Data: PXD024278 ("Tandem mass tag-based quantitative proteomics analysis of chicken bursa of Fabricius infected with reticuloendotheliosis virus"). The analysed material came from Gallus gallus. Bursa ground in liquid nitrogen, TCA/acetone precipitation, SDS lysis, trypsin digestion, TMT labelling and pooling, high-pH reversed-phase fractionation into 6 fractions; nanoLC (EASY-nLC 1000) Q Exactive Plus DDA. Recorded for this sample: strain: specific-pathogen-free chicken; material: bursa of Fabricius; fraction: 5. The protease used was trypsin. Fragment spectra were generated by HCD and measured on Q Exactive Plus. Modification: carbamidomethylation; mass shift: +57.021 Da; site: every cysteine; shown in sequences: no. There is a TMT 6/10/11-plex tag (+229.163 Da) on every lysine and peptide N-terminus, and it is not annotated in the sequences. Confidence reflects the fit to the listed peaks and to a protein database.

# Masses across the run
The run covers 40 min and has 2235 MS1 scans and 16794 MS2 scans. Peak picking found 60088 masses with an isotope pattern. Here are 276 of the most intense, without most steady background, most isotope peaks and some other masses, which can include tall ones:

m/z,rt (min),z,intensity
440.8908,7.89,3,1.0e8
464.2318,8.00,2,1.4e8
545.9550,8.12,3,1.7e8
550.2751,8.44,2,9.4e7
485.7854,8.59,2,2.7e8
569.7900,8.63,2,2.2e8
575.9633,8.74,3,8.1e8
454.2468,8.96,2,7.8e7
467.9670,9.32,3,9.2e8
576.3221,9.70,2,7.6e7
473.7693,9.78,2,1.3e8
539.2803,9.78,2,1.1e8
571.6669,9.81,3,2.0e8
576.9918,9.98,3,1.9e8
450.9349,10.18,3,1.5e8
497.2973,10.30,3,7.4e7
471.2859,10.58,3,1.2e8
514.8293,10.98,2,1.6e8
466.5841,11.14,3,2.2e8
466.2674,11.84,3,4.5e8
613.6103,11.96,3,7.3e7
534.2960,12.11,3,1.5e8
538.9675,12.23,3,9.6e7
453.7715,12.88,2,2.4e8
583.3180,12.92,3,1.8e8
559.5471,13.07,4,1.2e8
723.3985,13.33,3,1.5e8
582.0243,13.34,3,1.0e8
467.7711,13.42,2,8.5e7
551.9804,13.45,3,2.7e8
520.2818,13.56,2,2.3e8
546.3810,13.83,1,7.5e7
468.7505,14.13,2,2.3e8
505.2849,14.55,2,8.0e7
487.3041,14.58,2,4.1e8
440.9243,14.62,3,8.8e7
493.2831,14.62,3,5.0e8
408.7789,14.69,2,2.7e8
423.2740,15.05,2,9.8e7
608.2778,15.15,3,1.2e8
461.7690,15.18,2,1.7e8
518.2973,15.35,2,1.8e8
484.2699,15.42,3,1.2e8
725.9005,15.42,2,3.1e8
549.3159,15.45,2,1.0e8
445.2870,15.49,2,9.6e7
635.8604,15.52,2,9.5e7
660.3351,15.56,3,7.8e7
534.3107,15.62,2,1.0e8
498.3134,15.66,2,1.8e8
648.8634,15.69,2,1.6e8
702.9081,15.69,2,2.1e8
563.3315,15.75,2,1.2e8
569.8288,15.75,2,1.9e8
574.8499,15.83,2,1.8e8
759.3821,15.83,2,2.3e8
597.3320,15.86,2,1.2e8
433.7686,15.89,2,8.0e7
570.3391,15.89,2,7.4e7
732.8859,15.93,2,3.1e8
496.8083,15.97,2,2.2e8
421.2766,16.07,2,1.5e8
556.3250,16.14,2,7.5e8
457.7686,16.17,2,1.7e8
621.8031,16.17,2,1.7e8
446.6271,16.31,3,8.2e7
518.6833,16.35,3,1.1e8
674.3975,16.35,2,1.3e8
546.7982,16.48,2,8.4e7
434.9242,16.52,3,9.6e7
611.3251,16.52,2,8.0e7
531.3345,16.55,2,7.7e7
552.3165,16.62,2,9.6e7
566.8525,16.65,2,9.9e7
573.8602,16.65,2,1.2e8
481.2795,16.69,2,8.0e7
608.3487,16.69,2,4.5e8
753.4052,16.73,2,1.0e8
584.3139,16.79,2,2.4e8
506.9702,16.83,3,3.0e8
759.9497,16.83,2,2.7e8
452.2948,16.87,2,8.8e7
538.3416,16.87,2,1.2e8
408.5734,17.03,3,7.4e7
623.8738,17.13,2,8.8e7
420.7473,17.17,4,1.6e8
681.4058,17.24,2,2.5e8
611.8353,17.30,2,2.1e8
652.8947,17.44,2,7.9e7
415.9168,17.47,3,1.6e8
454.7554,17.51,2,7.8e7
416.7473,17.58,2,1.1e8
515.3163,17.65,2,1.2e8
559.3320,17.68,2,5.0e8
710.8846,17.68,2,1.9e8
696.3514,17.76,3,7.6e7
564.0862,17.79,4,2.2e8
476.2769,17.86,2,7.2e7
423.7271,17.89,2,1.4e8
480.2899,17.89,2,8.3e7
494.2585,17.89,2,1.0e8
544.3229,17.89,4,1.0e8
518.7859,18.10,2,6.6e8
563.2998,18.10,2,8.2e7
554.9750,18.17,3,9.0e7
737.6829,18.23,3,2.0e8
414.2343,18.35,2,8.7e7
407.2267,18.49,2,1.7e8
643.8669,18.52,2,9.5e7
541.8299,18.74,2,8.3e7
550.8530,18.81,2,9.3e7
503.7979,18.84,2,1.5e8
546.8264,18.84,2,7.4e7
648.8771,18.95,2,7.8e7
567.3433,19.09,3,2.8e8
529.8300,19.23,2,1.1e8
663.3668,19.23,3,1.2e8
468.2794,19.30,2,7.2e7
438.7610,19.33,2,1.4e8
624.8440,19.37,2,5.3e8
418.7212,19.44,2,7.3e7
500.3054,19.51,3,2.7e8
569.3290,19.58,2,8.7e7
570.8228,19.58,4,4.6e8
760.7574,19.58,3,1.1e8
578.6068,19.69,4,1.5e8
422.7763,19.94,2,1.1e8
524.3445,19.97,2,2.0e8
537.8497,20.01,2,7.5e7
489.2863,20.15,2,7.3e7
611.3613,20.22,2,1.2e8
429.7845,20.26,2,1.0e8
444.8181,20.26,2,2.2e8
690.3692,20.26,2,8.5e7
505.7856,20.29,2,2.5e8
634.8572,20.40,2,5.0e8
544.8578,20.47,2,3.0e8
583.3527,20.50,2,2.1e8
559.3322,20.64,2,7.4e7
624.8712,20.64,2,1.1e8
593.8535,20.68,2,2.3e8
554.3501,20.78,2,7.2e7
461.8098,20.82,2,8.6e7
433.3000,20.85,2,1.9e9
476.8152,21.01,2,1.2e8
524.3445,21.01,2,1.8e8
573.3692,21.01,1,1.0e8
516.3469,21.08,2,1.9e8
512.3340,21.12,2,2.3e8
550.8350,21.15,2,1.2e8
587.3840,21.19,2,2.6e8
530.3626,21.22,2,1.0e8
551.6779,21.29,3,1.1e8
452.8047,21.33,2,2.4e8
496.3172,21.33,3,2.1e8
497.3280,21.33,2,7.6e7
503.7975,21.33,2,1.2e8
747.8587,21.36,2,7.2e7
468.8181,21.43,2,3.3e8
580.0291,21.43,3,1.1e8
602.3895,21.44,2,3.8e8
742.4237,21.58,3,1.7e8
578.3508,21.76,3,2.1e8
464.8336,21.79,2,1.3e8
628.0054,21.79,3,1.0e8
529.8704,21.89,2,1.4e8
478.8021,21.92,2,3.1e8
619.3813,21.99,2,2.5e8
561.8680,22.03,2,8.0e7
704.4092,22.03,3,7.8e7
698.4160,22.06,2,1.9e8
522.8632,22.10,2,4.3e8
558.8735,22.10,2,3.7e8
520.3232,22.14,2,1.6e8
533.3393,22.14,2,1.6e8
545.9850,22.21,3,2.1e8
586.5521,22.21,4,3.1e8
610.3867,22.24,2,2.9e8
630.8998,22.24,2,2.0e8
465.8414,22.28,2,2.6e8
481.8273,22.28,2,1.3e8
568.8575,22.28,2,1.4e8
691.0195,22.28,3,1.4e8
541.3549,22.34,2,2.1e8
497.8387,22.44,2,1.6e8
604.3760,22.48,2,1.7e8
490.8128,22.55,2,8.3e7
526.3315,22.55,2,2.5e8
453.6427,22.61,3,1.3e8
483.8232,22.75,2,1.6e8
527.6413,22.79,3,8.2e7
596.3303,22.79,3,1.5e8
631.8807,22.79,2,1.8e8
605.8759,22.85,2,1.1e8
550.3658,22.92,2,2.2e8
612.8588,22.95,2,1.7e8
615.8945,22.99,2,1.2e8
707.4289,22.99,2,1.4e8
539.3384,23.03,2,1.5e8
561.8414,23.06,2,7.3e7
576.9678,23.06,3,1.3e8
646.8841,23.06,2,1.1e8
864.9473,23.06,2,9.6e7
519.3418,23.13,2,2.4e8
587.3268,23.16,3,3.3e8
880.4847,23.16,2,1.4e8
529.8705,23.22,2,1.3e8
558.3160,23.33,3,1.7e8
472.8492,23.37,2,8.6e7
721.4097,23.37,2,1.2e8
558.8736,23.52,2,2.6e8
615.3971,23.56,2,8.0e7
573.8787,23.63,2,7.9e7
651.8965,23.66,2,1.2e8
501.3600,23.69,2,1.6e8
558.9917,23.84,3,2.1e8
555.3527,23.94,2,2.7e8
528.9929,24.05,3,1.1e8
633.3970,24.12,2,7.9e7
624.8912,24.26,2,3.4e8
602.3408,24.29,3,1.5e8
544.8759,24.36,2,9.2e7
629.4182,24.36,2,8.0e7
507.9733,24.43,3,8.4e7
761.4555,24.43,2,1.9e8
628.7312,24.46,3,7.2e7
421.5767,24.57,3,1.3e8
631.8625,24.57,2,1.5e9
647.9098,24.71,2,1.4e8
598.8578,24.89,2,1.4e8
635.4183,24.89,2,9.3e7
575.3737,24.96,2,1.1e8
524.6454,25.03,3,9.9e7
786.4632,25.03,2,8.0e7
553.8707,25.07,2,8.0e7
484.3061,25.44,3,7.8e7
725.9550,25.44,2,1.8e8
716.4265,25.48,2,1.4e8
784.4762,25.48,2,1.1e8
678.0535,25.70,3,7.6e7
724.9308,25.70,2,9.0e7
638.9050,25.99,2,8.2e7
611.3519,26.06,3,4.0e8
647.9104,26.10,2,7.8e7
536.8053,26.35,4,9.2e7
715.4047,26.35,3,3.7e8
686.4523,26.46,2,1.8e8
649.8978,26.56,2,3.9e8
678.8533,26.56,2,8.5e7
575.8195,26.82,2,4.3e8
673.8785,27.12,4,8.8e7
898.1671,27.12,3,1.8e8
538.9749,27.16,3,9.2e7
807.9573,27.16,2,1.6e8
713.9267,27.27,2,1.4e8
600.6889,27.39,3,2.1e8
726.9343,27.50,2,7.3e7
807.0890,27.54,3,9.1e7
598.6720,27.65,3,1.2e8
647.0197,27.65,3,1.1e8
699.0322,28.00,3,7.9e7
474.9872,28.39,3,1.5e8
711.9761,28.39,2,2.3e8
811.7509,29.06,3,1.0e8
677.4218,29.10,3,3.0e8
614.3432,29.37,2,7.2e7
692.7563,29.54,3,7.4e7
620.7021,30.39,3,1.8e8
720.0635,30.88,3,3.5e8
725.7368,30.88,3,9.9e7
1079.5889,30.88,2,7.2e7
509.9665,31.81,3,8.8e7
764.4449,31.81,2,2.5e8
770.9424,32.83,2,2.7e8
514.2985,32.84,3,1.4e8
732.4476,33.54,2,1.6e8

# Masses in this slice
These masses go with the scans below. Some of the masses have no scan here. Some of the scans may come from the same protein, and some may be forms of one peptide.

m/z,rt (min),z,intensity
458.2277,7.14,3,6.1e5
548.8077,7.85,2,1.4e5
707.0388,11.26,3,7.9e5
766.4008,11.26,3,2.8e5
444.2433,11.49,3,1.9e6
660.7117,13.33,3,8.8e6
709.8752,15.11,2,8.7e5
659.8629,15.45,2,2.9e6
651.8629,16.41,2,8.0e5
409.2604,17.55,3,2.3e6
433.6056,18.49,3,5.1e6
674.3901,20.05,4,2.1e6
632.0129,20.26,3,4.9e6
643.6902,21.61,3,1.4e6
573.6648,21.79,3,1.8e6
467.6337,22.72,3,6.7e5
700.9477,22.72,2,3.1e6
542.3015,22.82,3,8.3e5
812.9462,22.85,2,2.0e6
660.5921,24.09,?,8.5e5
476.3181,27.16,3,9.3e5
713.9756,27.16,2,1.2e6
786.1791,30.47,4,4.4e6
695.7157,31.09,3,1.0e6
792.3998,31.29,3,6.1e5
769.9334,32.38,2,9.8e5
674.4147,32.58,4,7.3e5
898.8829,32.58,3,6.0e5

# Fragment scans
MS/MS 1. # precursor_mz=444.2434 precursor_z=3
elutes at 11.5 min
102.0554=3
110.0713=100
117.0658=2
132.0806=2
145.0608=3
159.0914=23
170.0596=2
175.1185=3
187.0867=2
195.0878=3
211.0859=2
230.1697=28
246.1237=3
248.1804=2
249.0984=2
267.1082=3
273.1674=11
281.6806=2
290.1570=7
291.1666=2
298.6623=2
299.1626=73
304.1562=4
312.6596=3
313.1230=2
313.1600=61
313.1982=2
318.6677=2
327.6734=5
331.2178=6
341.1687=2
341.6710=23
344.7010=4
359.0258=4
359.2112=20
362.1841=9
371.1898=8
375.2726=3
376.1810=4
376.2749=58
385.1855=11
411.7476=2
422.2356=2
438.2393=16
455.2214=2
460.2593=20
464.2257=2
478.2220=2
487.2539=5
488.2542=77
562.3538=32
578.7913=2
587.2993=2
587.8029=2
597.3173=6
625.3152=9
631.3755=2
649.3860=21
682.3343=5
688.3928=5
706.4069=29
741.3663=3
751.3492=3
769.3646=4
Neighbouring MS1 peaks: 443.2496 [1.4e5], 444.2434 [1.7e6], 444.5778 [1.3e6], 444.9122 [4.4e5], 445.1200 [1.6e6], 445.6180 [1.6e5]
Marked peaks: Imm-H (110.0713); b2 (488.2542); b3++ (313.1600); y1 (376.2749); y2 (562.3538); y4 (706.4069); tag ion (230.1697); b4++ (341.6710); Imm-W (159.0914); y3 (649.3860); a2 (460.2593); b1 (359.2112); precursor-H2O+++ (438.2393); y2-NH3++ (273.1674); b5++ (385.1855); b3 (625.3152); a3 (597.3173); a1 (331.2178); y4-H2O (688.3928); b4 (682.3343); b5 (769.3646); y4-H2O++ (344.7010); b5-H2O++ (376.1810); b3-H2O++ (304.1562); Imm-E (102.0554); a5 (741.3663); internal EH (267.1082); b5-H2O (751.3492); internal HG (195.0878); internal GS (145.0608); y3-H2O (631.3755); y5++ (422.2356); internal EH-H2O (249.0984); y2++ (281.6806); internal GS-CO (117.0658); b6++ (478.2220)
Likeliest peptide: EEHGSWK [0.99]

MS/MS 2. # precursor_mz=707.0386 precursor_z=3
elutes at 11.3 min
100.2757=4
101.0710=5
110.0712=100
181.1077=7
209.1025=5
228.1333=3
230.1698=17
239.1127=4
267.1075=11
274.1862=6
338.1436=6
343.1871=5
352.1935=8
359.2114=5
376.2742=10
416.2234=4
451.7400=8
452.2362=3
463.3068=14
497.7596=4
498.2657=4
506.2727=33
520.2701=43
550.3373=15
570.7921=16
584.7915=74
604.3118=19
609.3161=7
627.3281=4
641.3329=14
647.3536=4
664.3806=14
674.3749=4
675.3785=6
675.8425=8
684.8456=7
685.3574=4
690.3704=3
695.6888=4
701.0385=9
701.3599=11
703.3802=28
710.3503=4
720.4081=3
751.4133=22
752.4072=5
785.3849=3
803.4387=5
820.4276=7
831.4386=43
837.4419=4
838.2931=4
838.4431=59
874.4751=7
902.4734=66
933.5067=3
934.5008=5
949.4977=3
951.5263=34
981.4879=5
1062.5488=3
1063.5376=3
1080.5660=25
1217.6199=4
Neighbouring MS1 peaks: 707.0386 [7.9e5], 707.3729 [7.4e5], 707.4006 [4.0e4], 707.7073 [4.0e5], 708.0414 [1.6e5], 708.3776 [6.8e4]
Marked peaks: Imm-H (110.0712); b9++ (584.7915); b7 (902.4734); y6 (838.4431); b8++ (520.2701); b6 (831.4386); y7 (951.5263); b5 (703.3802); y8 (1080.5660); y5 (751.4133); b4 (604.3118); tag ion (230.1698); y3 (550.3373); b10++ (641.3329); y2 (463.3068); y4 (664.3806); internal HE (267.1075); precursor-NH3+++ (701.3599); y1 (376.2742); precursor-H2O+++ (701.0385); b11-H2O++ (675.8425); b11++ (684.8456); y9++ (609.3161); a7 (874.4751); internal AH-CO (181.1077); y6-H2O (820.4276); internal AHE (338.1436); internal AH (209.1025); y7-NH3 (934.5008); b1 (359.2114); Imm-Q (101.0710); a6 (803.4387); y9 (1217.6199); internal HE-CO (239.1127); y4-NH3 (647.3536); internal VQ (228.1333); y8-H2O (1062.5488); y8-NH3 (1063.5376); b13++ (785.3849)
Likeliest peptide: ETGSVQAHEISSNSSK [0.99]

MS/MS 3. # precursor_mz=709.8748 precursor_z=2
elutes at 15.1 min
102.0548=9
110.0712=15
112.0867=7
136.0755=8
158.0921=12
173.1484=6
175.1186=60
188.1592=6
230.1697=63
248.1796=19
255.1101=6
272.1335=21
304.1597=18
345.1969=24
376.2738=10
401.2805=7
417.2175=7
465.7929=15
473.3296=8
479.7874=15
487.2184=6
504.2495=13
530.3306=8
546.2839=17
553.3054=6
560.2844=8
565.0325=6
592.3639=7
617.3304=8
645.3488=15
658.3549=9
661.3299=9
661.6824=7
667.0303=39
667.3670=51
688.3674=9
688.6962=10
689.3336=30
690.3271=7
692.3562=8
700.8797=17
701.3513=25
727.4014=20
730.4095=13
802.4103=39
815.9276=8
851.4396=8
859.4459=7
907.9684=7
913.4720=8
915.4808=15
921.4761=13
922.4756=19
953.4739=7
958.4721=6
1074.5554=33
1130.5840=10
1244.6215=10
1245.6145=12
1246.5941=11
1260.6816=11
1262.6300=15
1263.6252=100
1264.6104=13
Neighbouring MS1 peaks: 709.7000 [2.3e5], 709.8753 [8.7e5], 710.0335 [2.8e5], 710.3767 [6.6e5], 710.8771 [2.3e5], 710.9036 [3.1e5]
Marked peaks: tag ion (230.1697); y1 (175.1186); b5 (802.4103); y10 (1074.5554); b4 (689.3336); precursor-NH3++ (701.3513); b1 (345.1969); y2-NH3 (272.1335); precursor-H2O++ (700.8797); b6 (915.4808); y7 (730.4095); y5 (504.2495); y1-NH3 (158.0921); b10 iso1 (1245.6145); b10 (1244.6215); b9 (1130.5840); Imm-E (102.0548); a4 (661.3299); b3 (560.2844); y6 (617.3304); Imm-R-NH3 (112.0867); y8 (859.4459); y4 (417.2175); y5-NH3 (487.2184)
Likeliest peptide: DSQELLSGANR [0.99]

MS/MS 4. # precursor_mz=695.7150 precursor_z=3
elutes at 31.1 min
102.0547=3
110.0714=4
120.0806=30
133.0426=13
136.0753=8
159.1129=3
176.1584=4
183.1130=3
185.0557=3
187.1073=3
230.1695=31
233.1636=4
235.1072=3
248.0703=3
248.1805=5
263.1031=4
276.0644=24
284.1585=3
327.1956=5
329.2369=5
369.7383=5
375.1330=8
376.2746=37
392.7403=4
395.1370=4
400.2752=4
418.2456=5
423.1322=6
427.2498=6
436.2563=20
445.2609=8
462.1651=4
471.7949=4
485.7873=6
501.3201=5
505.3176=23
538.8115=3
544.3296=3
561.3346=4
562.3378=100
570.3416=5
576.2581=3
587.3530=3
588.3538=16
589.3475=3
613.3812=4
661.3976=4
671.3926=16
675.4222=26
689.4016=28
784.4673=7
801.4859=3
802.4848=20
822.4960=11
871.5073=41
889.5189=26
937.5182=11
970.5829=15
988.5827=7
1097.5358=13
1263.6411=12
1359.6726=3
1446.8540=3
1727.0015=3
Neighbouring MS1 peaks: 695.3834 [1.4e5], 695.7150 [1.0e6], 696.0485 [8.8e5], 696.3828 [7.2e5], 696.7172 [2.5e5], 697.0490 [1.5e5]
Marked peaks: y3 (562.3378); b7-H2O (871.5073); y1 (376.2746); tag ion (230.1695); Imm-F (120.0806); b5 (689.4016); b7 (889.5189); y4 (675.4222); internal CD (276.0644); y2 (505.3176); b6 (802.4848); b5-H2O (671.3926); b4 (588.3538); b8-H2O (970.5829); Imm-C(cam) (133.0426); y7 (1097.5358); b10 (1263.6411); y5 (822.4960); y6 (937.5182); internal VCD (375.1330); b6-H2O (784.4673); b8 (988.5827); internal CDF (423.1322); b3 (501.3201); b1 (329.2369); b4-H2O (570.3416); b2 (400.2752); internal DF (263.1031); internal SVCD (462.1651); internal SV (187.1073); internal CD-CO (248.0703); internal SV-CO (159.1129); y3-H2O (544.3296); internal DF-CO (235.1072); Imm-E (102.0547)
Likeliest peptide: VATSTLSVCDFLGEK [0.99]

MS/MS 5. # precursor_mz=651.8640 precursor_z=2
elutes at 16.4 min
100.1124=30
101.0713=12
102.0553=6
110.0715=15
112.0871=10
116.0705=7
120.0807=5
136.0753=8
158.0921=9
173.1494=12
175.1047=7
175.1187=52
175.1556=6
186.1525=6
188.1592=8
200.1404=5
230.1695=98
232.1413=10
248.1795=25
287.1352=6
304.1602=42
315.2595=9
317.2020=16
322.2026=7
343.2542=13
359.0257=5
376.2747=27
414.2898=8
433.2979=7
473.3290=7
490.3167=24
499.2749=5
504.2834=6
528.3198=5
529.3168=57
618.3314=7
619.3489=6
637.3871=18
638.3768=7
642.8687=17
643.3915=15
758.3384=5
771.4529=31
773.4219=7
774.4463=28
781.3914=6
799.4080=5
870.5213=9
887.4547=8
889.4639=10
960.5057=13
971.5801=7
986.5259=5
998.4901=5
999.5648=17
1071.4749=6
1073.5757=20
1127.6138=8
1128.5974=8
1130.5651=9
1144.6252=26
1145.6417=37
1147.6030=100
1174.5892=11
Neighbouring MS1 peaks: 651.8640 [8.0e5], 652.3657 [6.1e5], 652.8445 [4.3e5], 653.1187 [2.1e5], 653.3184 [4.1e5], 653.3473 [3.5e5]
Marked peaks: tag ion (230.1695); y1 (175.1187); y2 (304.1602); b5 (771.4529); b7 (999.5648); b1 (317.2020); b4 (643.3915); Imm-Q (101.0713); Imm-R-NH3 (112.0871); y1-NH3 (158.0921); b6 (870.5213); b8 (1128.5974); y7 (887.4547); y6 (773.4219); y2-NH3 (287.1352); Imm-E (102.0553); y8 (986.5259)
Likeliest peptide: SVNLQVEER [0.99]
Probable second peptide in the scan: LADHFGGK/2 at m/z 651.88, with y1 (376.2747); b2 (414.2898); y2 (433.2979); y3 (490.3167); b3 (529.3168); y4 (637.3871); y5 (774.4463); y6 (889.4639); y7 (960.5057)

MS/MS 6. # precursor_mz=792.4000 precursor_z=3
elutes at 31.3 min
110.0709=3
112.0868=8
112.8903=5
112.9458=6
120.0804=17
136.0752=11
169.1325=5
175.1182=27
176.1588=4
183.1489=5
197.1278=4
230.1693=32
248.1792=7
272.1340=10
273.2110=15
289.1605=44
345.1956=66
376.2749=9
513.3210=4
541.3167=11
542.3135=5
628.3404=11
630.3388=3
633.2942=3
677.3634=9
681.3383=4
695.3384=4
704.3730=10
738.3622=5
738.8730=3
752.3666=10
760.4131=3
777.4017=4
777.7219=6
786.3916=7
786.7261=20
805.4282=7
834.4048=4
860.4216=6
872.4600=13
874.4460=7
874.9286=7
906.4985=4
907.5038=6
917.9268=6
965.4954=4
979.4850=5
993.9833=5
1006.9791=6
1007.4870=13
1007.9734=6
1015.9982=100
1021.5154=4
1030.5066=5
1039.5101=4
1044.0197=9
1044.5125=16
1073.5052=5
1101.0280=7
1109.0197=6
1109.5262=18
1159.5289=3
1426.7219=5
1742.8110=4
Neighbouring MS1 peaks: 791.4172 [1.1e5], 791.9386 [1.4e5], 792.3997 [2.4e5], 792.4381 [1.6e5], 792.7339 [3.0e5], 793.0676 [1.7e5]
Marked peaks: none
Likeliest peptide: none found

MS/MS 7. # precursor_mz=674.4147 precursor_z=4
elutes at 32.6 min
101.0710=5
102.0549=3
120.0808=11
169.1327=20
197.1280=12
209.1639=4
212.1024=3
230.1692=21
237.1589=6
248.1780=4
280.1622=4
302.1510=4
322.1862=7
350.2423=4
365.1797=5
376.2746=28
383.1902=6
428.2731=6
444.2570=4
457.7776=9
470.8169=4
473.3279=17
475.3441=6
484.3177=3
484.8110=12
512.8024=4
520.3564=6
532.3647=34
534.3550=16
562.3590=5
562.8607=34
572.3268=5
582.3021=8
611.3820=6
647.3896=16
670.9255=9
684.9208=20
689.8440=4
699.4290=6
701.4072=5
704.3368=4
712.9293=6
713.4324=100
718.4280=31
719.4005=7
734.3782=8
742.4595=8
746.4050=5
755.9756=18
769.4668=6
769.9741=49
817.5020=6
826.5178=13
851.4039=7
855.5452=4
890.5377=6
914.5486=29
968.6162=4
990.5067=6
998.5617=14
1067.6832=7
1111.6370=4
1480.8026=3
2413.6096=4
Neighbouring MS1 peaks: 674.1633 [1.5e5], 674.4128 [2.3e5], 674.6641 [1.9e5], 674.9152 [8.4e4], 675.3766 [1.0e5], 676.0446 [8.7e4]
Marked peaks: b10++ (713.4324); b11++ (769.9741); y3 (532.3647); b7++ (562.8607); y5 (718.4280); y7 (914.5486); y1 (376.2746); tag ion (230.1692); internal PV-CO (169.1327); b9++ (684.9208); b6++ (534.3550); y4 (647.3896); b12++ (826.5178); internal PV (197.1280); b5++ (484.8110); Imm-F (120.0808); y7++ (457.7776); b6 (1067.6832); y6 (817.5020); b8++ (611.3820); b13++ (890.5377); y2 (475.3441); internal PVAD (383.1902); b4++ (428.2731); Imm-Q (101.0710); y5-NH3 (701.4072); y8-H2O++ (512.8024); internal GPF (302.1510); b5 (968.6162); b4 (855.5452); internal PN (212.1024)
Likeliest peptide: KGPNIVGPFGLLQPVADGVK picked at isotope +1 [0.99]

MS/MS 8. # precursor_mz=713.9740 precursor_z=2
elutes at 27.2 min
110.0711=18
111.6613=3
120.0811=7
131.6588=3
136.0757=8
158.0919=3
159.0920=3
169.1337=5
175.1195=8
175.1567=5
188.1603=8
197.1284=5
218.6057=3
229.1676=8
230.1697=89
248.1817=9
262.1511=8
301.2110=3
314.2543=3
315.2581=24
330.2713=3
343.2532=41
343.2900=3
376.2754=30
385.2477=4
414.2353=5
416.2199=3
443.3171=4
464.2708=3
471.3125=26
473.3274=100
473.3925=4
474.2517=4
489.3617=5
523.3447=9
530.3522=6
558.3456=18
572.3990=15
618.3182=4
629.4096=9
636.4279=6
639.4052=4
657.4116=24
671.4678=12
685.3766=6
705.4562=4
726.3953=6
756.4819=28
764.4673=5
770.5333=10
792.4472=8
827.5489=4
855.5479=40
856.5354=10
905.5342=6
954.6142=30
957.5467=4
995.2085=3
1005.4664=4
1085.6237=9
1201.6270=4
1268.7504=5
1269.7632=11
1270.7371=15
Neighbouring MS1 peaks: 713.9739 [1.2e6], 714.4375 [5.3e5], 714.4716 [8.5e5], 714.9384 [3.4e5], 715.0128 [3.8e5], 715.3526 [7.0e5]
Marked peaks: y2 (473.3274); tag ion (230.1697); b1 (343.2532); b6 (855.5479); y1 (376.2754); b7 (954.6142); b5 (756.4819); b2 (471.3125); b4 (657.4116); a1 (315.2581); b3 (558.3456); y3 (572.3990); y4 (671.4678); y5 (770.5333); a3 (530.3522); internal VP-CO (169.1337); internal VP (197.1284); internal QSVV (414.2353); precursor-NH3++ (705.4562); a2 (443.3171); b4-H2O (639.4052); a6 (827.5489)
Likeliest peptide: LQSVVVVPK [0.99]
Probable second peptide in the scan: IQTGYIFK/2 at m/z 714.44, with y2 (523.3447); y3 (636.4279); b5 (792.4472); b6 (905.5342); y7 (1085.6237)

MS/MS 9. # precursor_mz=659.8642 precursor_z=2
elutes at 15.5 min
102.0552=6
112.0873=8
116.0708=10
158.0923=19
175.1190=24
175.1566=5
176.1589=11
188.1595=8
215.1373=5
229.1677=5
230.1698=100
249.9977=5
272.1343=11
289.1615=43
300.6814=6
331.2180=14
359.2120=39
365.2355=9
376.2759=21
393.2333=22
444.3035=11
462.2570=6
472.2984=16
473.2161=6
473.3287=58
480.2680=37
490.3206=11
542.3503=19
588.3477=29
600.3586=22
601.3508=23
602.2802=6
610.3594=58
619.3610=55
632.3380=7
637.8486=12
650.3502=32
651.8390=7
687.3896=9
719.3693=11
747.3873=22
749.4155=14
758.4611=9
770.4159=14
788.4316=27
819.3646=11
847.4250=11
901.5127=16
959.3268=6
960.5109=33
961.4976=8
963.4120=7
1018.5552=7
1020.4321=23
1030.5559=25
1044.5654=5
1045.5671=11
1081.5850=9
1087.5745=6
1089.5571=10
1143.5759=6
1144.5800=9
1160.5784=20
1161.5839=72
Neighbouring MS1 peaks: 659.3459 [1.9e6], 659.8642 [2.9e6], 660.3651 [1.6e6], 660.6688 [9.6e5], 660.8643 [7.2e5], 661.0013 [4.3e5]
Marked peaks: tag ion (230.1698); y3 (289.1615); b1 (359.2120); y9 (960.5109); b5 (788.4316); b7 (1030.5559); y1 (175.1190); b3 (600.3586); y1-NH3 (158.0923); b6 (901.5127); b2 (472.2984); a1 (331.2180); b5-H2O (770.4159); y7 (719.3693); y8 (847.4250); a2 (444.3035); y3-NH3 (272.1343); b4 (687.3896); Imm-R-NH3 (112.0873); y6 (632.3380); b8 (1087.5745); Imm-E (102.0552)
Likeliest peptide: EIQSTLEGGR [0.99]

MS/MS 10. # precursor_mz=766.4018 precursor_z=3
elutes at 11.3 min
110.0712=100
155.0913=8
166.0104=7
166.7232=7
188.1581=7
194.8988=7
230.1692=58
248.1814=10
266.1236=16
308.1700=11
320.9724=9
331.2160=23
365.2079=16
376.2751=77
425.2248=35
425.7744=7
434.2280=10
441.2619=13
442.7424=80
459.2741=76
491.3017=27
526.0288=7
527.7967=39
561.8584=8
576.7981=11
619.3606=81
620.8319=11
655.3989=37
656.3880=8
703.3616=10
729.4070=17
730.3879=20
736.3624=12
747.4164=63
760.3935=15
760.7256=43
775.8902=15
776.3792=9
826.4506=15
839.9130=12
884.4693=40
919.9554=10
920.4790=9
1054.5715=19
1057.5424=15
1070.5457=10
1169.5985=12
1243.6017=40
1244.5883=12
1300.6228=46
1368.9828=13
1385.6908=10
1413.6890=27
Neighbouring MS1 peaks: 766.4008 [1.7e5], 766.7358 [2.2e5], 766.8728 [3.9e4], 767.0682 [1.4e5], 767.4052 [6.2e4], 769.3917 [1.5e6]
Marked peaks: Imm-H (110.0712); y3 (619.3606); y5++ (442.7424); y1 (376.2751); b2 (459.2741); y4 (747.4164); tag ion (230.1692); b12 (1300.6228); precursor-NH3+++ (760.7256); y5 (884.4693); b11 (1243.6017); y7++ (527.7967); b4 (655.3989); y2 (491.3017); b13 (1413.6890); b1 (331.2160); y4-NH3 (730.3879); y7 (1054.5715); y4-H2O (729.4070); internal HQ (266.1236); y4-H2O++ (365.2079); precursor-H2O+++ (760.3935); b6 (826.4506); b14++ (775.8902); b9 (1057.5424); b2-H2O (441.2619); b15++ (839.9130); y8 (1169.5985); y12++ (736.3624); internal GIH (308.1700); y9++ (620.8319); y8-NH3++ (576.7981); y16++ (919.9554); y5-NH3++ (434.2280)
Likeliest peptide: TQPVGNSGSAN[+0.9840]GIHQQDK [0.99]

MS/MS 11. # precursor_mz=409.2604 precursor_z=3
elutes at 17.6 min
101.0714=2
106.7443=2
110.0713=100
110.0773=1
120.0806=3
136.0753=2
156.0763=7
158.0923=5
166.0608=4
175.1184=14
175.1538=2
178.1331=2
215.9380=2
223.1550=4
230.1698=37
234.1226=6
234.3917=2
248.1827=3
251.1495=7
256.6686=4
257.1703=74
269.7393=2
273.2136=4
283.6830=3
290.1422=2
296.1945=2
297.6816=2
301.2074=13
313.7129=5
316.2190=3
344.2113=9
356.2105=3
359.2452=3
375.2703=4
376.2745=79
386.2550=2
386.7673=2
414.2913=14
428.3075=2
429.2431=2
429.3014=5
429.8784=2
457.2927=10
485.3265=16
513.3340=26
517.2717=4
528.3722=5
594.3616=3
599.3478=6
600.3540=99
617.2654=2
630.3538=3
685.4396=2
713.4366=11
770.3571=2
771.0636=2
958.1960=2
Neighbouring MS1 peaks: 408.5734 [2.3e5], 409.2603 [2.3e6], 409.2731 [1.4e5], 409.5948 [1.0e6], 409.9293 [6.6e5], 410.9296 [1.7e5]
Marked peaks: Imm-H (110.0713); b4 (600.3540); y1 (376.2745); y2++ (257.1703); tag ion (230.1698); y2 (513.3340); a3 (485.3265); b5 (713.4366); internal IH (251.1495); y3++ (313.7129); internal IH-CO (223.1550); y1-NH3 (359.2452); a5 (685.4396)
Likeliest peptide: VSPSIHK [0.65]

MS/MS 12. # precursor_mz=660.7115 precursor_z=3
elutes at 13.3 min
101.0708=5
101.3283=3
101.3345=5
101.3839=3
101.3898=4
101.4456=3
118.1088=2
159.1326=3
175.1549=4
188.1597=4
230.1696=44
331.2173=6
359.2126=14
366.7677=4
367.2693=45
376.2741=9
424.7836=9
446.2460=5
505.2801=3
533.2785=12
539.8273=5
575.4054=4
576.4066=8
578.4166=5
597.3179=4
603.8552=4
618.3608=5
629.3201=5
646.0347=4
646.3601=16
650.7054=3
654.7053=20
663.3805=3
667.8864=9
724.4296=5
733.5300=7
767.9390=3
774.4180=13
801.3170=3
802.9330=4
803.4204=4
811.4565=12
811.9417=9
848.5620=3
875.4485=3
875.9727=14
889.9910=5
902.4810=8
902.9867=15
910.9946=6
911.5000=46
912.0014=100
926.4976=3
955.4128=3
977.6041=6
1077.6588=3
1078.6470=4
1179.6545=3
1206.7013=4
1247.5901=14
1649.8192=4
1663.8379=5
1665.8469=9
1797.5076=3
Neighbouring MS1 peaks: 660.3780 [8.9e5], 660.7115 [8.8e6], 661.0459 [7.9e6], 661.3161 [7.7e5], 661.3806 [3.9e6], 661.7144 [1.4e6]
Marked peaks: y2++ (367.2693); tag ion (230.1696); precursor-H2O+++ (654.7053); b4 (646.3601); b9 (1247.5901); b1 (359.2126); b5 (774.4180); b3 (533.2785); y10++ (811.4565); y1 (376.2741); y7++ (667.8864); y3++ (424.7836); b6 (902.4810); y2 (733.5300); y4 (977.6041); a1 (331.2173); Imm-Q (101.0708); y5++ (539.8273); b2 (446.2460); y8++ (724.4296); a4 (618.3608); y5 (1078.6470); y6 (1206.7013); y6++ (603.8552); b10++ (802.9330); y3 (848.5620); y9++ (767.9390); a3 (505.2801)
Likeliest peptide: ESSLQQTEDKK [0.99]

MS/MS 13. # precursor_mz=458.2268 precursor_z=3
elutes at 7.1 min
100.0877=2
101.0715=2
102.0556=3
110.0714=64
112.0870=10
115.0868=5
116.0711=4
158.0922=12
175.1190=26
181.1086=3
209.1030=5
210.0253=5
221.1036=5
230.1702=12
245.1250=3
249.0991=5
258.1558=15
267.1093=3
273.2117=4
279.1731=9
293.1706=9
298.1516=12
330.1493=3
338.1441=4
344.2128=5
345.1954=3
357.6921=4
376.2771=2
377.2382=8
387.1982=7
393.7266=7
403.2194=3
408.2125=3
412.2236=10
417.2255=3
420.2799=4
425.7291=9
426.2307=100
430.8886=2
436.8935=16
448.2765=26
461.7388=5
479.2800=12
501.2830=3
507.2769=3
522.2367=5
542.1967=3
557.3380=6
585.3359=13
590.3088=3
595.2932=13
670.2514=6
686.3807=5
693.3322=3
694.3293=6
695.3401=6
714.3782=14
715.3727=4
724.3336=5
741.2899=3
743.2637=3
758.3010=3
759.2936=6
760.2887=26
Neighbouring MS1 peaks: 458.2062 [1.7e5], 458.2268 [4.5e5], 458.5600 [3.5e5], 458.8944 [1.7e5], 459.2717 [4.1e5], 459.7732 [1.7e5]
Marked peaks: Imm-H (110.0714); b2 (448.2765); y1 (175.1190); precursor-CH4SO+++ (436.8935); y2-CH4SO (258.1558); b4 (714.3782); y5-CH4SO (595.2932); b3 (585.3359); tag ion (230.1702); y5-CH4SO++ (298.1516); y1-NH3 (158.0922); Imm-R-NH3 (112.0870); b3++ (293.1706); b1 (377.2382); y3-CH4SO (387.1982); a3 (557.3380); y6-CH4SO (724.3336); b6++ (461.7388); a4 (686.3807); y4 (522.2367); b4++ (357.6921); a2 (420.2799); internal AHE (338.1441); y5++ (330.1493); Imm-E (102.0556)
Likeliest peptide: FAHEHAEM[+15.9949]R [0.99]

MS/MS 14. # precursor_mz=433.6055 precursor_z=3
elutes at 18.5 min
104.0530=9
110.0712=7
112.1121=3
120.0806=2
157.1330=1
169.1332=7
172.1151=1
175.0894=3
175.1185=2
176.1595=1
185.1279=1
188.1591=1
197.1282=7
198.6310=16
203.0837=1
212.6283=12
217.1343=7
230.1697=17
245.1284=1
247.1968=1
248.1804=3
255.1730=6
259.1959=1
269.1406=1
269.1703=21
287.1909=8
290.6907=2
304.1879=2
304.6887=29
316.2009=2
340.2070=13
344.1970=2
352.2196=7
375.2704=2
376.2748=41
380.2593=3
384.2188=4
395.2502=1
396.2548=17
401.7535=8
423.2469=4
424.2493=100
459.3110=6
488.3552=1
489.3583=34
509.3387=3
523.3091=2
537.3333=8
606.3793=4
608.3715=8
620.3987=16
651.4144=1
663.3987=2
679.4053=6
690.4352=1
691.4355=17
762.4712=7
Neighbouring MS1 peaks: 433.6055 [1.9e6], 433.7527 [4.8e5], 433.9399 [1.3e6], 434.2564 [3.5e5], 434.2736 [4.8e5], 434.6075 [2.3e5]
Marked peaks: b2 (424.2493); y1 (376.2748); y2 (489.3583); b4++ (304.6887); b3++ (269.1703); a2 (396.2548); tag ion (230.1697); y4 (691.4355); y3 (620.3987); b5++ (340.2070); b2++ (212.6283); Imm-M (104.0530); b4 (608.3715); b3 (537.3333); b1 (287.1909); Imm-H (110.0712); y5 (762.4712); b5 (679.4053); internal AM-CO (175.0894); a3 (509.3387); internal IA (185.1279); a5 (651.4144); internal AM (203.0837); internal IA-CO (157.1330); a1 (259.1959)
Likeliest peptide: GHIAAMLK [0.99]

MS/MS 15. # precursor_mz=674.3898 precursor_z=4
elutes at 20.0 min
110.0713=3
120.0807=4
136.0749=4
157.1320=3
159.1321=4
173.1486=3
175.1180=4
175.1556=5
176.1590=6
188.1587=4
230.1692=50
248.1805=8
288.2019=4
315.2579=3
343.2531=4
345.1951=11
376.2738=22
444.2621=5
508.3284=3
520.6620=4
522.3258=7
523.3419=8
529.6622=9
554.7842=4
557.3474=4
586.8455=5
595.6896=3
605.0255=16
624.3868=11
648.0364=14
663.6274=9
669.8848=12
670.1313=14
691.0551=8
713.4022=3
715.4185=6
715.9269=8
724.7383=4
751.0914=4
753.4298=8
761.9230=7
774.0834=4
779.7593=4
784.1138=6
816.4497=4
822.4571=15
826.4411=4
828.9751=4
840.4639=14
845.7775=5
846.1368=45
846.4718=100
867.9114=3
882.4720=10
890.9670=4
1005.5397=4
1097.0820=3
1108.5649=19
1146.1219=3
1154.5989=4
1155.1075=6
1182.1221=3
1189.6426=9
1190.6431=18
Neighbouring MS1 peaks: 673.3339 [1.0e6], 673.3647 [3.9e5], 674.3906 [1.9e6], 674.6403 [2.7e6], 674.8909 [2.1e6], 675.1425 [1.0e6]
Marked peaks: tag ion (230.1692); y1 (376.2738); y7 (1108.5649); b10+++ (605.0255); b11+++ (648.0364); precursor-NH3++++ (670.1313); precursor-H2O++++ (669.8848); b1 (345.1951); y3 (624.3868); y5 (882.4720); b8+++ (529.6622); y2 (523.3419); b12+++ (691.0551); y4 (753.4298); y9++ (761.9230); b5++ (522.3258); y14+++ (784.1138); b2 (444.2621); b6++ (586.8455); y13+++ (751.0914); b3 (557.3474); y11++ (890.9670); Imm-F (120.0807); b13+++ (724.7383); y7++ (554.7842); y10++ (826.4411); y12+++ (713.4022)
Likeliest peptide: DVLKEEGKPEEETFK [0.99]

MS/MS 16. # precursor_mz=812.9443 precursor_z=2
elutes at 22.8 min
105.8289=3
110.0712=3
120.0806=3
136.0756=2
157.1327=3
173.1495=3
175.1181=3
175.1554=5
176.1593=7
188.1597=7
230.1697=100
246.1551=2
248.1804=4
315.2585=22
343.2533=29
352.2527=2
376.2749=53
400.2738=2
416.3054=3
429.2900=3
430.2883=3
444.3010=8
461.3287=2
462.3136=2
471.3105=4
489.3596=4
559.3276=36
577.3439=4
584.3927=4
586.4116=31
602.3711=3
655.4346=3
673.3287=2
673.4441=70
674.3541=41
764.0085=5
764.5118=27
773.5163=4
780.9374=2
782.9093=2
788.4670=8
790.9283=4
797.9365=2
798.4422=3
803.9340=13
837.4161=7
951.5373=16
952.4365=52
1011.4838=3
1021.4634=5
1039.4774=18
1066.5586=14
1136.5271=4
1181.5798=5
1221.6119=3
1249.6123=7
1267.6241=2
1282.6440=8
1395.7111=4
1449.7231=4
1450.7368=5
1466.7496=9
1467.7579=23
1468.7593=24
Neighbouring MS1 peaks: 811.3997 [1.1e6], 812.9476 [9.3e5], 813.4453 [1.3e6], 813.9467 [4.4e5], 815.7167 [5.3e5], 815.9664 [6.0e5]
Marked peaks: tag ion (230.1697); y4 (673.4441); y1 (376.2749); b6 (952.4365); b4 (674.3541); b3 (559.3276); y3 (586.4116); b1 (343.2533); a1 (315.2585); b7 (1039.4774); y6 (951.5373); y7 (1066.5586); precursor-H2O++ (803.9340); b2 (444.3010); y9 (1282.6440); y5 (788.4670); b5 (837.4161); b9 (1249.6123); b7-H2O (1021.4634); y8 (1181.5798); y2 (489.3596); b8 (1136.5271); a7 (1011.4838); a2 (416.3054); a9 (1221.6119); y4-H2O (655.4346); Imm-Y (136.0756)
Likeliest peptide: LTDDYDSPIK [0.99]

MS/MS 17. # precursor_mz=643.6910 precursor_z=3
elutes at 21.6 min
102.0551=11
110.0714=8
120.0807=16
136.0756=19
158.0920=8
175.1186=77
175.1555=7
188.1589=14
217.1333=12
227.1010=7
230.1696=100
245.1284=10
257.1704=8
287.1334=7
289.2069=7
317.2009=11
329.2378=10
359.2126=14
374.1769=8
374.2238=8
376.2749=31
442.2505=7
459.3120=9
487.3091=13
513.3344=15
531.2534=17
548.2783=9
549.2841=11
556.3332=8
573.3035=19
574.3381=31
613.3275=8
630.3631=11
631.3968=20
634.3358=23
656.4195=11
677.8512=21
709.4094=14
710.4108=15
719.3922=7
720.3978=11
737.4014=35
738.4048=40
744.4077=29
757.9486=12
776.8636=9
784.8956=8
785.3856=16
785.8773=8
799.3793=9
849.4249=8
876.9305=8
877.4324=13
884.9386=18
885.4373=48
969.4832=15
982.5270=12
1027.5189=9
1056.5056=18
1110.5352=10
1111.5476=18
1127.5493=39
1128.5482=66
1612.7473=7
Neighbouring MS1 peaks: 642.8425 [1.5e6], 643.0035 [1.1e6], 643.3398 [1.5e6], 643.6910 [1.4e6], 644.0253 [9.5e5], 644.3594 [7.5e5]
Marked peaks: tag ion (230.1696); y1 (376.2749); b5 (744.4077); Imm-F (120.0807); y2 (513.3344); b4 (630.3631); Imm-E (102.0551); b1 (329.2378); b8 (1027.5189); Imm-H (110.0714); y2++ (257.1704)
Likeliest peptide: VTAENPEGFIEHK [0.50]
Probable second peptide in the scan: SGLSYPFER/2 at m/z 642.84, with y1 (175.1186); b2 (374.2238); b3 (487.3091); y4 (548.2783); b4 (574.3381); b5 (737.4014)

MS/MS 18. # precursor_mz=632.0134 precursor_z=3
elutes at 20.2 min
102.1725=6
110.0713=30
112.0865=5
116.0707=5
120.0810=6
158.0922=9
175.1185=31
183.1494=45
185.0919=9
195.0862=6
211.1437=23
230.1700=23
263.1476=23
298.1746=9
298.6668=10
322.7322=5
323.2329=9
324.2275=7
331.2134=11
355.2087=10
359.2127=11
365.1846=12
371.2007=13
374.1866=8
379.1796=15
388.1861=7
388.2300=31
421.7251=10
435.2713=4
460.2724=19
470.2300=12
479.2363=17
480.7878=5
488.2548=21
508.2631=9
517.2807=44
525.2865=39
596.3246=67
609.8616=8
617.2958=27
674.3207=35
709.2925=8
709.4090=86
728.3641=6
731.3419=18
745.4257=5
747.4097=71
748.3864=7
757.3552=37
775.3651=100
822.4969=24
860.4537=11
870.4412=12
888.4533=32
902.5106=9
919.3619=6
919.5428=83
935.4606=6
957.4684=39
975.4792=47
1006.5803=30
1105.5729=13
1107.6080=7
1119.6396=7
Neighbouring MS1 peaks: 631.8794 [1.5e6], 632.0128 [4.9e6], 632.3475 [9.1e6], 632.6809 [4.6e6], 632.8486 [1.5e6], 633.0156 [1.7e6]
Marked peaks: b5 (775.3651); y7 (709.4090); y9 (919.5428); y6 (596.3246); b7 (975.4792); internal PI-CO (183.1494); y5 (525.2865); b7-H2O (957.4684); b5-H2O (757.3552); b4 (674.3207); b6 (888.4533); y1 (175.1185); y4 (388.2300); Imm-H (110.0713); y10 (1006.5803); b3 (617.2958); y8 (822.4969); tag ion (230.1700); internal PI (211.1437); y5++ (263.1476); b2 (488.2548); y9++ (460.2724); y4-NH3 (371.2007); b6-H2O (870.4412); b15++ (860.4537); b1 (359.2127); y6++ (298.6668); y7++ (355.2087); y5-NH3 (508.2631); y9-NH3 (902.5106); internal LSP (298.1746); y1-NH3 (158.0922); internal SP (185.0919); internal PIL (324.2275); internal HG (195.0862); Imm-R-NH3 (112.0865); internal ILAH (435.2713)
Likeliest peptide: EEEGTLSPILAHGGVR [0.99]

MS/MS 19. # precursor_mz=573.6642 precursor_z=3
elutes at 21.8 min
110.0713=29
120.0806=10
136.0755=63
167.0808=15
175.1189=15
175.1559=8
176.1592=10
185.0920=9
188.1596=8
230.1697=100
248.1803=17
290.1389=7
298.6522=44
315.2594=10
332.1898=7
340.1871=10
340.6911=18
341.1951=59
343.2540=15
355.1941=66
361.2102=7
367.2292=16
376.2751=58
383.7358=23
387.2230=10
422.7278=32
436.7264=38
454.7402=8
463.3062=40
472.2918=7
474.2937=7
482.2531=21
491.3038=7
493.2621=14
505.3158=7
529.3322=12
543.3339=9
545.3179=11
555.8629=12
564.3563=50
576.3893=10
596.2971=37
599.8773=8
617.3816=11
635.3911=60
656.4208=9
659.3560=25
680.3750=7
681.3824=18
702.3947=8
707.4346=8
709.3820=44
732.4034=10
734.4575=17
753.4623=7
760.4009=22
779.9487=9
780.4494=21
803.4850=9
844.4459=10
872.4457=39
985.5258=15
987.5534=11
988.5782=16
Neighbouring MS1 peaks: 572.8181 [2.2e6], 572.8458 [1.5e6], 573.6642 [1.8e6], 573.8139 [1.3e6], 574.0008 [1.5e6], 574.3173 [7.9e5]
Marked peaks: tag ion (230.1697); b4++ (355.1941); Imm-Y (136.0755); y4 (635.3911); y1 (376.2751); y3 (564.3563); b3++ (298.6522); b4 (709.3820); y2 (463.3062); b5 (872.4457); b5++ (436.7264); b3 (596.2971); Imm-H (110.0713); b2 (482.2531); a4 (681.3824); y5 (734.4575); b1 (367.2292); b6 (985.5258); b6++ (493.2621); y4-H2O (617.3816); a5 (844.4459); b3-NH3++ (290.1389)
Likeliest peptide: HN[+0.9840]NLYLVATSK [0.95]

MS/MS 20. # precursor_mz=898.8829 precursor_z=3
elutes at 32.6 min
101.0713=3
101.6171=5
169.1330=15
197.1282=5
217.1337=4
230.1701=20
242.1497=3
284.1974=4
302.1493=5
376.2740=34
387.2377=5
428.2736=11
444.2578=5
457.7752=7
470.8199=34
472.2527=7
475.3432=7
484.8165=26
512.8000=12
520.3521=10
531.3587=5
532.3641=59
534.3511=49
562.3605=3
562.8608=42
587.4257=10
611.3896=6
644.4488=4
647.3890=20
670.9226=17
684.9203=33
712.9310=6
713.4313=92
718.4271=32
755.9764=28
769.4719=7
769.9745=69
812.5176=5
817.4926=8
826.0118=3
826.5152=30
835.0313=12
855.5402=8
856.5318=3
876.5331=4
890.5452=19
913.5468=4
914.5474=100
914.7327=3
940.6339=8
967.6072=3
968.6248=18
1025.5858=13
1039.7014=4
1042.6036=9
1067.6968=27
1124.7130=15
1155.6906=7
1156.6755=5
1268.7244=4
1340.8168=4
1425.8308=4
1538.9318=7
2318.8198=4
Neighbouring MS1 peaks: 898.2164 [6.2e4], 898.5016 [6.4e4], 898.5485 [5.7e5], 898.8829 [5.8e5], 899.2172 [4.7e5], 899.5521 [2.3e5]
Marked peaks: y7 (914.5474); b10++ (713.4313); b11++ (769.9745); y3 (532.3641); b6++ (534.3511); b7++ (562.8608); y1 (376.2740); b9++ (684.9203); y5 (718.4271); b12++ (826.5152); b6 (1067.6968); b5++ (484.8165); tag ion (230.1701); y4 (647.3890); b13++ (890.5452); b5 (968.6248); b7 (1124.7130); internal PV-CO (169.1330); y18++ (1025.5858); y8-H2O++ (512.8000); b4++ (428.2736); b1 (587.4257); y8 (1042.6036); a5 (940.6339); y6 (817.4926); b4 (855.5402); y2 (475.3432); b11 (1538.9318); y7++ (457.7752); y9 (1155.6906); b8++ (611.3896); internal GPF (302.1493); internal PV (197.1282); internal GLL (284.1974); a6 (1039.7014); b2 (644.4488); internal LQ (242.1497); Imm-Q (101.0713)
Likeliest peptide: KGPNIVGPFGLLQPVADGVK picked at isotope +1 [0.99]

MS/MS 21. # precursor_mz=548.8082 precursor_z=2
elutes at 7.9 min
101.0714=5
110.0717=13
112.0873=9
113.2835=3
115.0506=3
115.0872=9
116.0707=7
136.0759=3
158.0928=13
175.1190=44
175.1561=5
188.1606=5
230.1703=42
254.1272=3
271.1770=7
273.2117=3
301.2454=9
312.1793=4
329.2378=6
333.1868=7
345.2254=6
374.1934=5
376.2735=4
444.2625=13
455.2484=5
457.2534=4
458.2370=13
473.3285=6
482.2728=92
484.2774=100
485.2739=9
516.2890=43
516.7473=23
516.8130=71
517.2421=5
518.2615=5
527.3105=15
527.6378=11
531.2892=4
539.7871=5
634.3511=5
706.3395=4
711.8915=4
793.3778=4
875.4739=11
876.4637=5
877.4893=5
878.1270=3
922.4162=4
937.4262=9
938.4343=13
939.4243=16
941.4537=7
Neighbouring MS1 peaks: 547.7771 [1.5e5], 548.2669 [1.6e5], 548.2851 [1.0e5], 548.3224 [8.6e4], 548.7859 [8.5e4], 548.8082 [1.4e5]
Marked peaks: none
Likeliest peptide: none found

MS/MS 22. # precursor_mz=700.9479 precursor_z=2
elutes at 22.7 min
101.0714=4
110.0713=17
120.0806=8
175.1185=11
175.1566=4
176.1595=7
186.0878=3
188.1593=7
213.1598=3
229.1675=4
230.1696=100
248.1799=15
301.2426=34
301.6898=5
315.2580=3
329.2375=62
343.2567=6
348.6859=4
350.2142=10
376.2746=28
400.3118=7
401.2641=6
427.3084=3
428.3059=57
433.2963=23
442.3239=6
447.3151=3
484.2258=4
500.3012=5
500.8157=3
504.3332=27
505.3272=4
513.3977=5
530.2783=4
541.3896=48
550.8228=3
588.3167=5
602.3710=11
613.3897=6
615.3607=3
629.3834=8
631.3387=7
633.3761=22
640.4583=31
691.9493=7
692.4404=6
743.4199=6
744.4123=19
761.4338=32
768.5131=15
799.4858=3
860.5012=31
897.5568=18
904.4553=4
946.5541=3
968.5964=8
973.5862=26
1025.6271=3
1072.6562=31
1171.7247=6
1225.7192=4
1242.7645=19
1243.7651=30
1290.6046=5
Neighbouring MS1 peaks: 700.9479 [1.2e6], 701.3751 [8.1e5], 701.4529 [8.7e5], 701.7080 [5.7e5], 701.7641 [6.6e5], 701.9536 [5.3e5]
Marked peaks: tag ion (230.1696); b1 (329.2375); b2 (428.3059); b3 (541.3896); a1 (301.2426); y5 (761.4338); y6 (860.5012); y8 (1072.6562); b4 (640.4583); y1 (376.2746); y3 (504.3332); y7 (973.5862); y2 (433.2963); y4 (633.3761); y5-NH3 (744.4123); b6 (897.5568); b5 (768.5131); b7 (968.5964); a2 (400.3118); y5-H2O (743.4199); a3 (513.3977); Imm-Q (101.0714); internal VL (213.1598); y4-H2O (615.3607)
Likeliest peptide: VVLVQEAGK [0.99]
Probable second peptide in the scan: LCQLCQGSGGIPPEK/3 at m/z 701.38, with y3 (602.3710); b3 (631.3387); b5 (904.4553); b10 (1290.6046)

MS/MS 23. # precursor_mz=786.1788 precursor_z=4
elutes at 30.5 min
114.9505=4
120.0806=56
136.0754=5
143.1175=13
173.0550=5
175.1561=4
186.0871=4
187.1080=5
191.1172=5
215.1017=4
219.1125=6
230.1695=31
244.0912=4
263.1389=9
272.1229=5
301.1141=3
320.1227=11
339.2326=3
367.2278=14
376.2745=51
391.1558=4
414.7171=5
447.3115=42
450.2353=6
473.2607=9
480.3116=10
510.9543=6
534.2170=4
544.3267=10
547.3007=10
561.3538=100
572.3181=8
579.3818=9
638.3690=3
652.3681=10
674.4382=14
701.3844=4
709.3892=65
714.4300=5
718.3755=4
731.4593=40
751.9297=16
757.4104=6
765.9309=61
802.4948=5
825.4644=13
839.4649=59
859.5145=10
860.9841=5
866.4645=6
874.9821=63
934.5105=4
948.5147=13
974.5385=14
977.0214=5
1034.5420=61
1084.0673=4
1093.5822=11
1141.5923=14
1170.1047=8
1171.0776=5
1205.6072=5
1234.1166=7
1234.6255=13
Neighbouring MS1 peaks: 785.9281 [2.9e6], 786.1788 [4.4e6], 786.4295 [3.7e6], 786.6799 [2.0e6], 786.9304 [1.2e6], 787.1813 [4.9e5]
Marked peaks: y3 (561.3538); b11++ (709.3892); b14++ (874.9821); b12++ (765.9309); b17++ (1034.5420); b13++ (839.4649); Imm-F (120.0806); y1 (376.2745); y2 (447.3115); y5 (731.4593); tag ion (230.1695); y4 (674.4382); b1 (367.2278); y8 (974.5385); b19++ (1141.5923); b15++ (948.5147); b22++ iso1 (1234.6255); internal FGD (320.1227); b8 (1093.5822); y7 (859.5145); b8++ (547.3007); b2 (480.3116); y3-NH3 (544.3267); b10++ (652.3681); b11+++ (473.2607); b3 (579.3818); b20++ (1170.1047); b22++ (1234.1166); b12+++ (510.9543); b14-NH3++ (866.4645); b12-NH3++ (757.4104); internal FA (219.1125); y5-NH3 (714.4300); b21++ (1205.6072); b16++ (977.0214); internal FA-CO (191.1172); internal GDV (272.1229); internal DV-CO (187.1080); y6 (802.4948); internal GD (173.0550); internal NA (186.0871); b18++ (1084.0673); internal DV (215.1017); internal GGE (244.0912); internal DGAG (301.1141); a1 (339.2326)
Likeliest peptide: HLVGGERDPLNLFAFGDVDGAGINAK picked at isotope +1 [0.99]

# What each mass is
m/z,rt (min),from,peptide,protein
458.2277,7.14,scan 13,FAHEHAEM[+15.9949]R,Malic enzyme (Q90XC0)
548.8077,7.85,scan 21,no label,-
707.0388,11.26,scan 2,ETGSVQAHEISSNSSK,SETD2
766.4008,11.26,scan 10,TQPVGNSGSAN[+0.9840]GIHQQDK,CLIP2
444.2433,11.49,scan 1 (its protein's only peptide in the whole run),EEHGSWK,ELP3 (rests on one peptide)
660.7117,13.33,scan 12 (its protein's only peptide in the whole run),ESSLQQTEDKK,PPP4R2 (rests on one peptide)
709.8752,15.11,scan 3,DSQELLSGANR,Titin (A0A8V0ZUU8)
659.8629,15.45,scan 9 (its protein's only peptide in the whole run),EIQSTLEGGR,LLGL2 (rests on one peptide)
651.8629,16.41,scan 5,SVNLQVEER,Titin (A0A8V0ZUU8)
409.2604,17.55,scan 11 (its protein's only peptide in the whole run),VSPSIHK (uncertain),"HDAC4, if the peptide is right (rests on one peptide)"
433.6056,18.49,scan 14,GHIAAMLK,Malic enzyme (Q90XC0)
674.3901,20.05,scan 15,DVLKEEGKPEEETFK,RSF1
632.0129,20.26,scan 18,EEEGTLSPILAHGGVR,AP1M1
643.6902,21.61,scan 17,VTAENPEGFIEHK (only a guess),"Titin (A0A8V0ZUU8), if the peptide is right"
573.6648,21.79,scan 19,HN[+0.9840]NLYLVATSK,AP1M1
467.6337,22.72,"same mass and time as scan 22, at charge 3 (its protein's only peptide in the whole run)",VVLVQEAGK,ECT2 (rests on one peptide)
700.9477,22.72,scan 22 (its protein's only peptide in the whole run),VVLVQEAGK,ECT2 (rests on one peptide)
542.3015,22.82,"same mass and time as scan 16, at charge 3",LTDDYDSPIK,RSF1
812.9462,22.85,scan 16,LTDDYDSPIK,RSF1
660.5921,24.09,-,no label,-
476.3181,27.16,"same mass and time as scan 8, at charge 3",LQSVVVVPK,SETD2
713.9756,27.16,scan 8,LQSVVVVPK,SETD2
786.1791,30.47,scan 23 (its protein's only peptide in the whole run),HLVGGERDPLNLFAFGDVDGAGINAK picked at isotope +1,NHLRC2 (rests on one peptide)
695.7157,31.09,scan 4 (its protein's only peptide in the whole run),VATSTLSVCDFLGEK,Protein FAM177A1 (Q5F3Y3) (rests on one peptide)
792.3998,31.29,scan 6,no label,-
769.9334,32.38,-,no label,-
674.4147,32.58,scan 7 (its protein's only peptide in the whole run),KGPNIVGPFGLLQPVADGVK picked at isotope +1,MT-ND1 (rests on one peptide)
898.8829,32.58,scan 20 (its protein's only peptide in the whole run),KGPNIVGPFGLLQPVADGVK picked at isotope +1,MT-ND1 (rests on one peptide)

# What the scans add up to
- Scans 2 and 8: 2 peptides of [histone H3]-lysine(36) N-trimethyltransferase (SETD2, A0A8V1ABI1). These scans cover residues 1141-1149 and 1442-1457 of its 2634 residues.
- Scans 3 and 5: 2 peptides of Titin (A0A8V0ZUU8). These scans cover residues 5200-5210 and 8935-8943 of its 35040 residues. Scan 17 may belong here too.
- Scans 13 and 14: 2 peptides of Malic enzyme (Q90XC0). These scans cover residues 120-127 and 343-351 of its 557 residues.
- Scans 15 and 16: 2 peptides of Remodeling and spacing factor 1 (RSF1, A0A8V0XDX9). These scans cover residues 401-410 and 422-436 of its 1424 residues.
- Scans 18 and 19: 2 peptides of AP-1 complex subunit mu-1 (AP1M1, A0A8V1AIF1). These scans cover residues 41-56 and 62-72 of its 424 residues.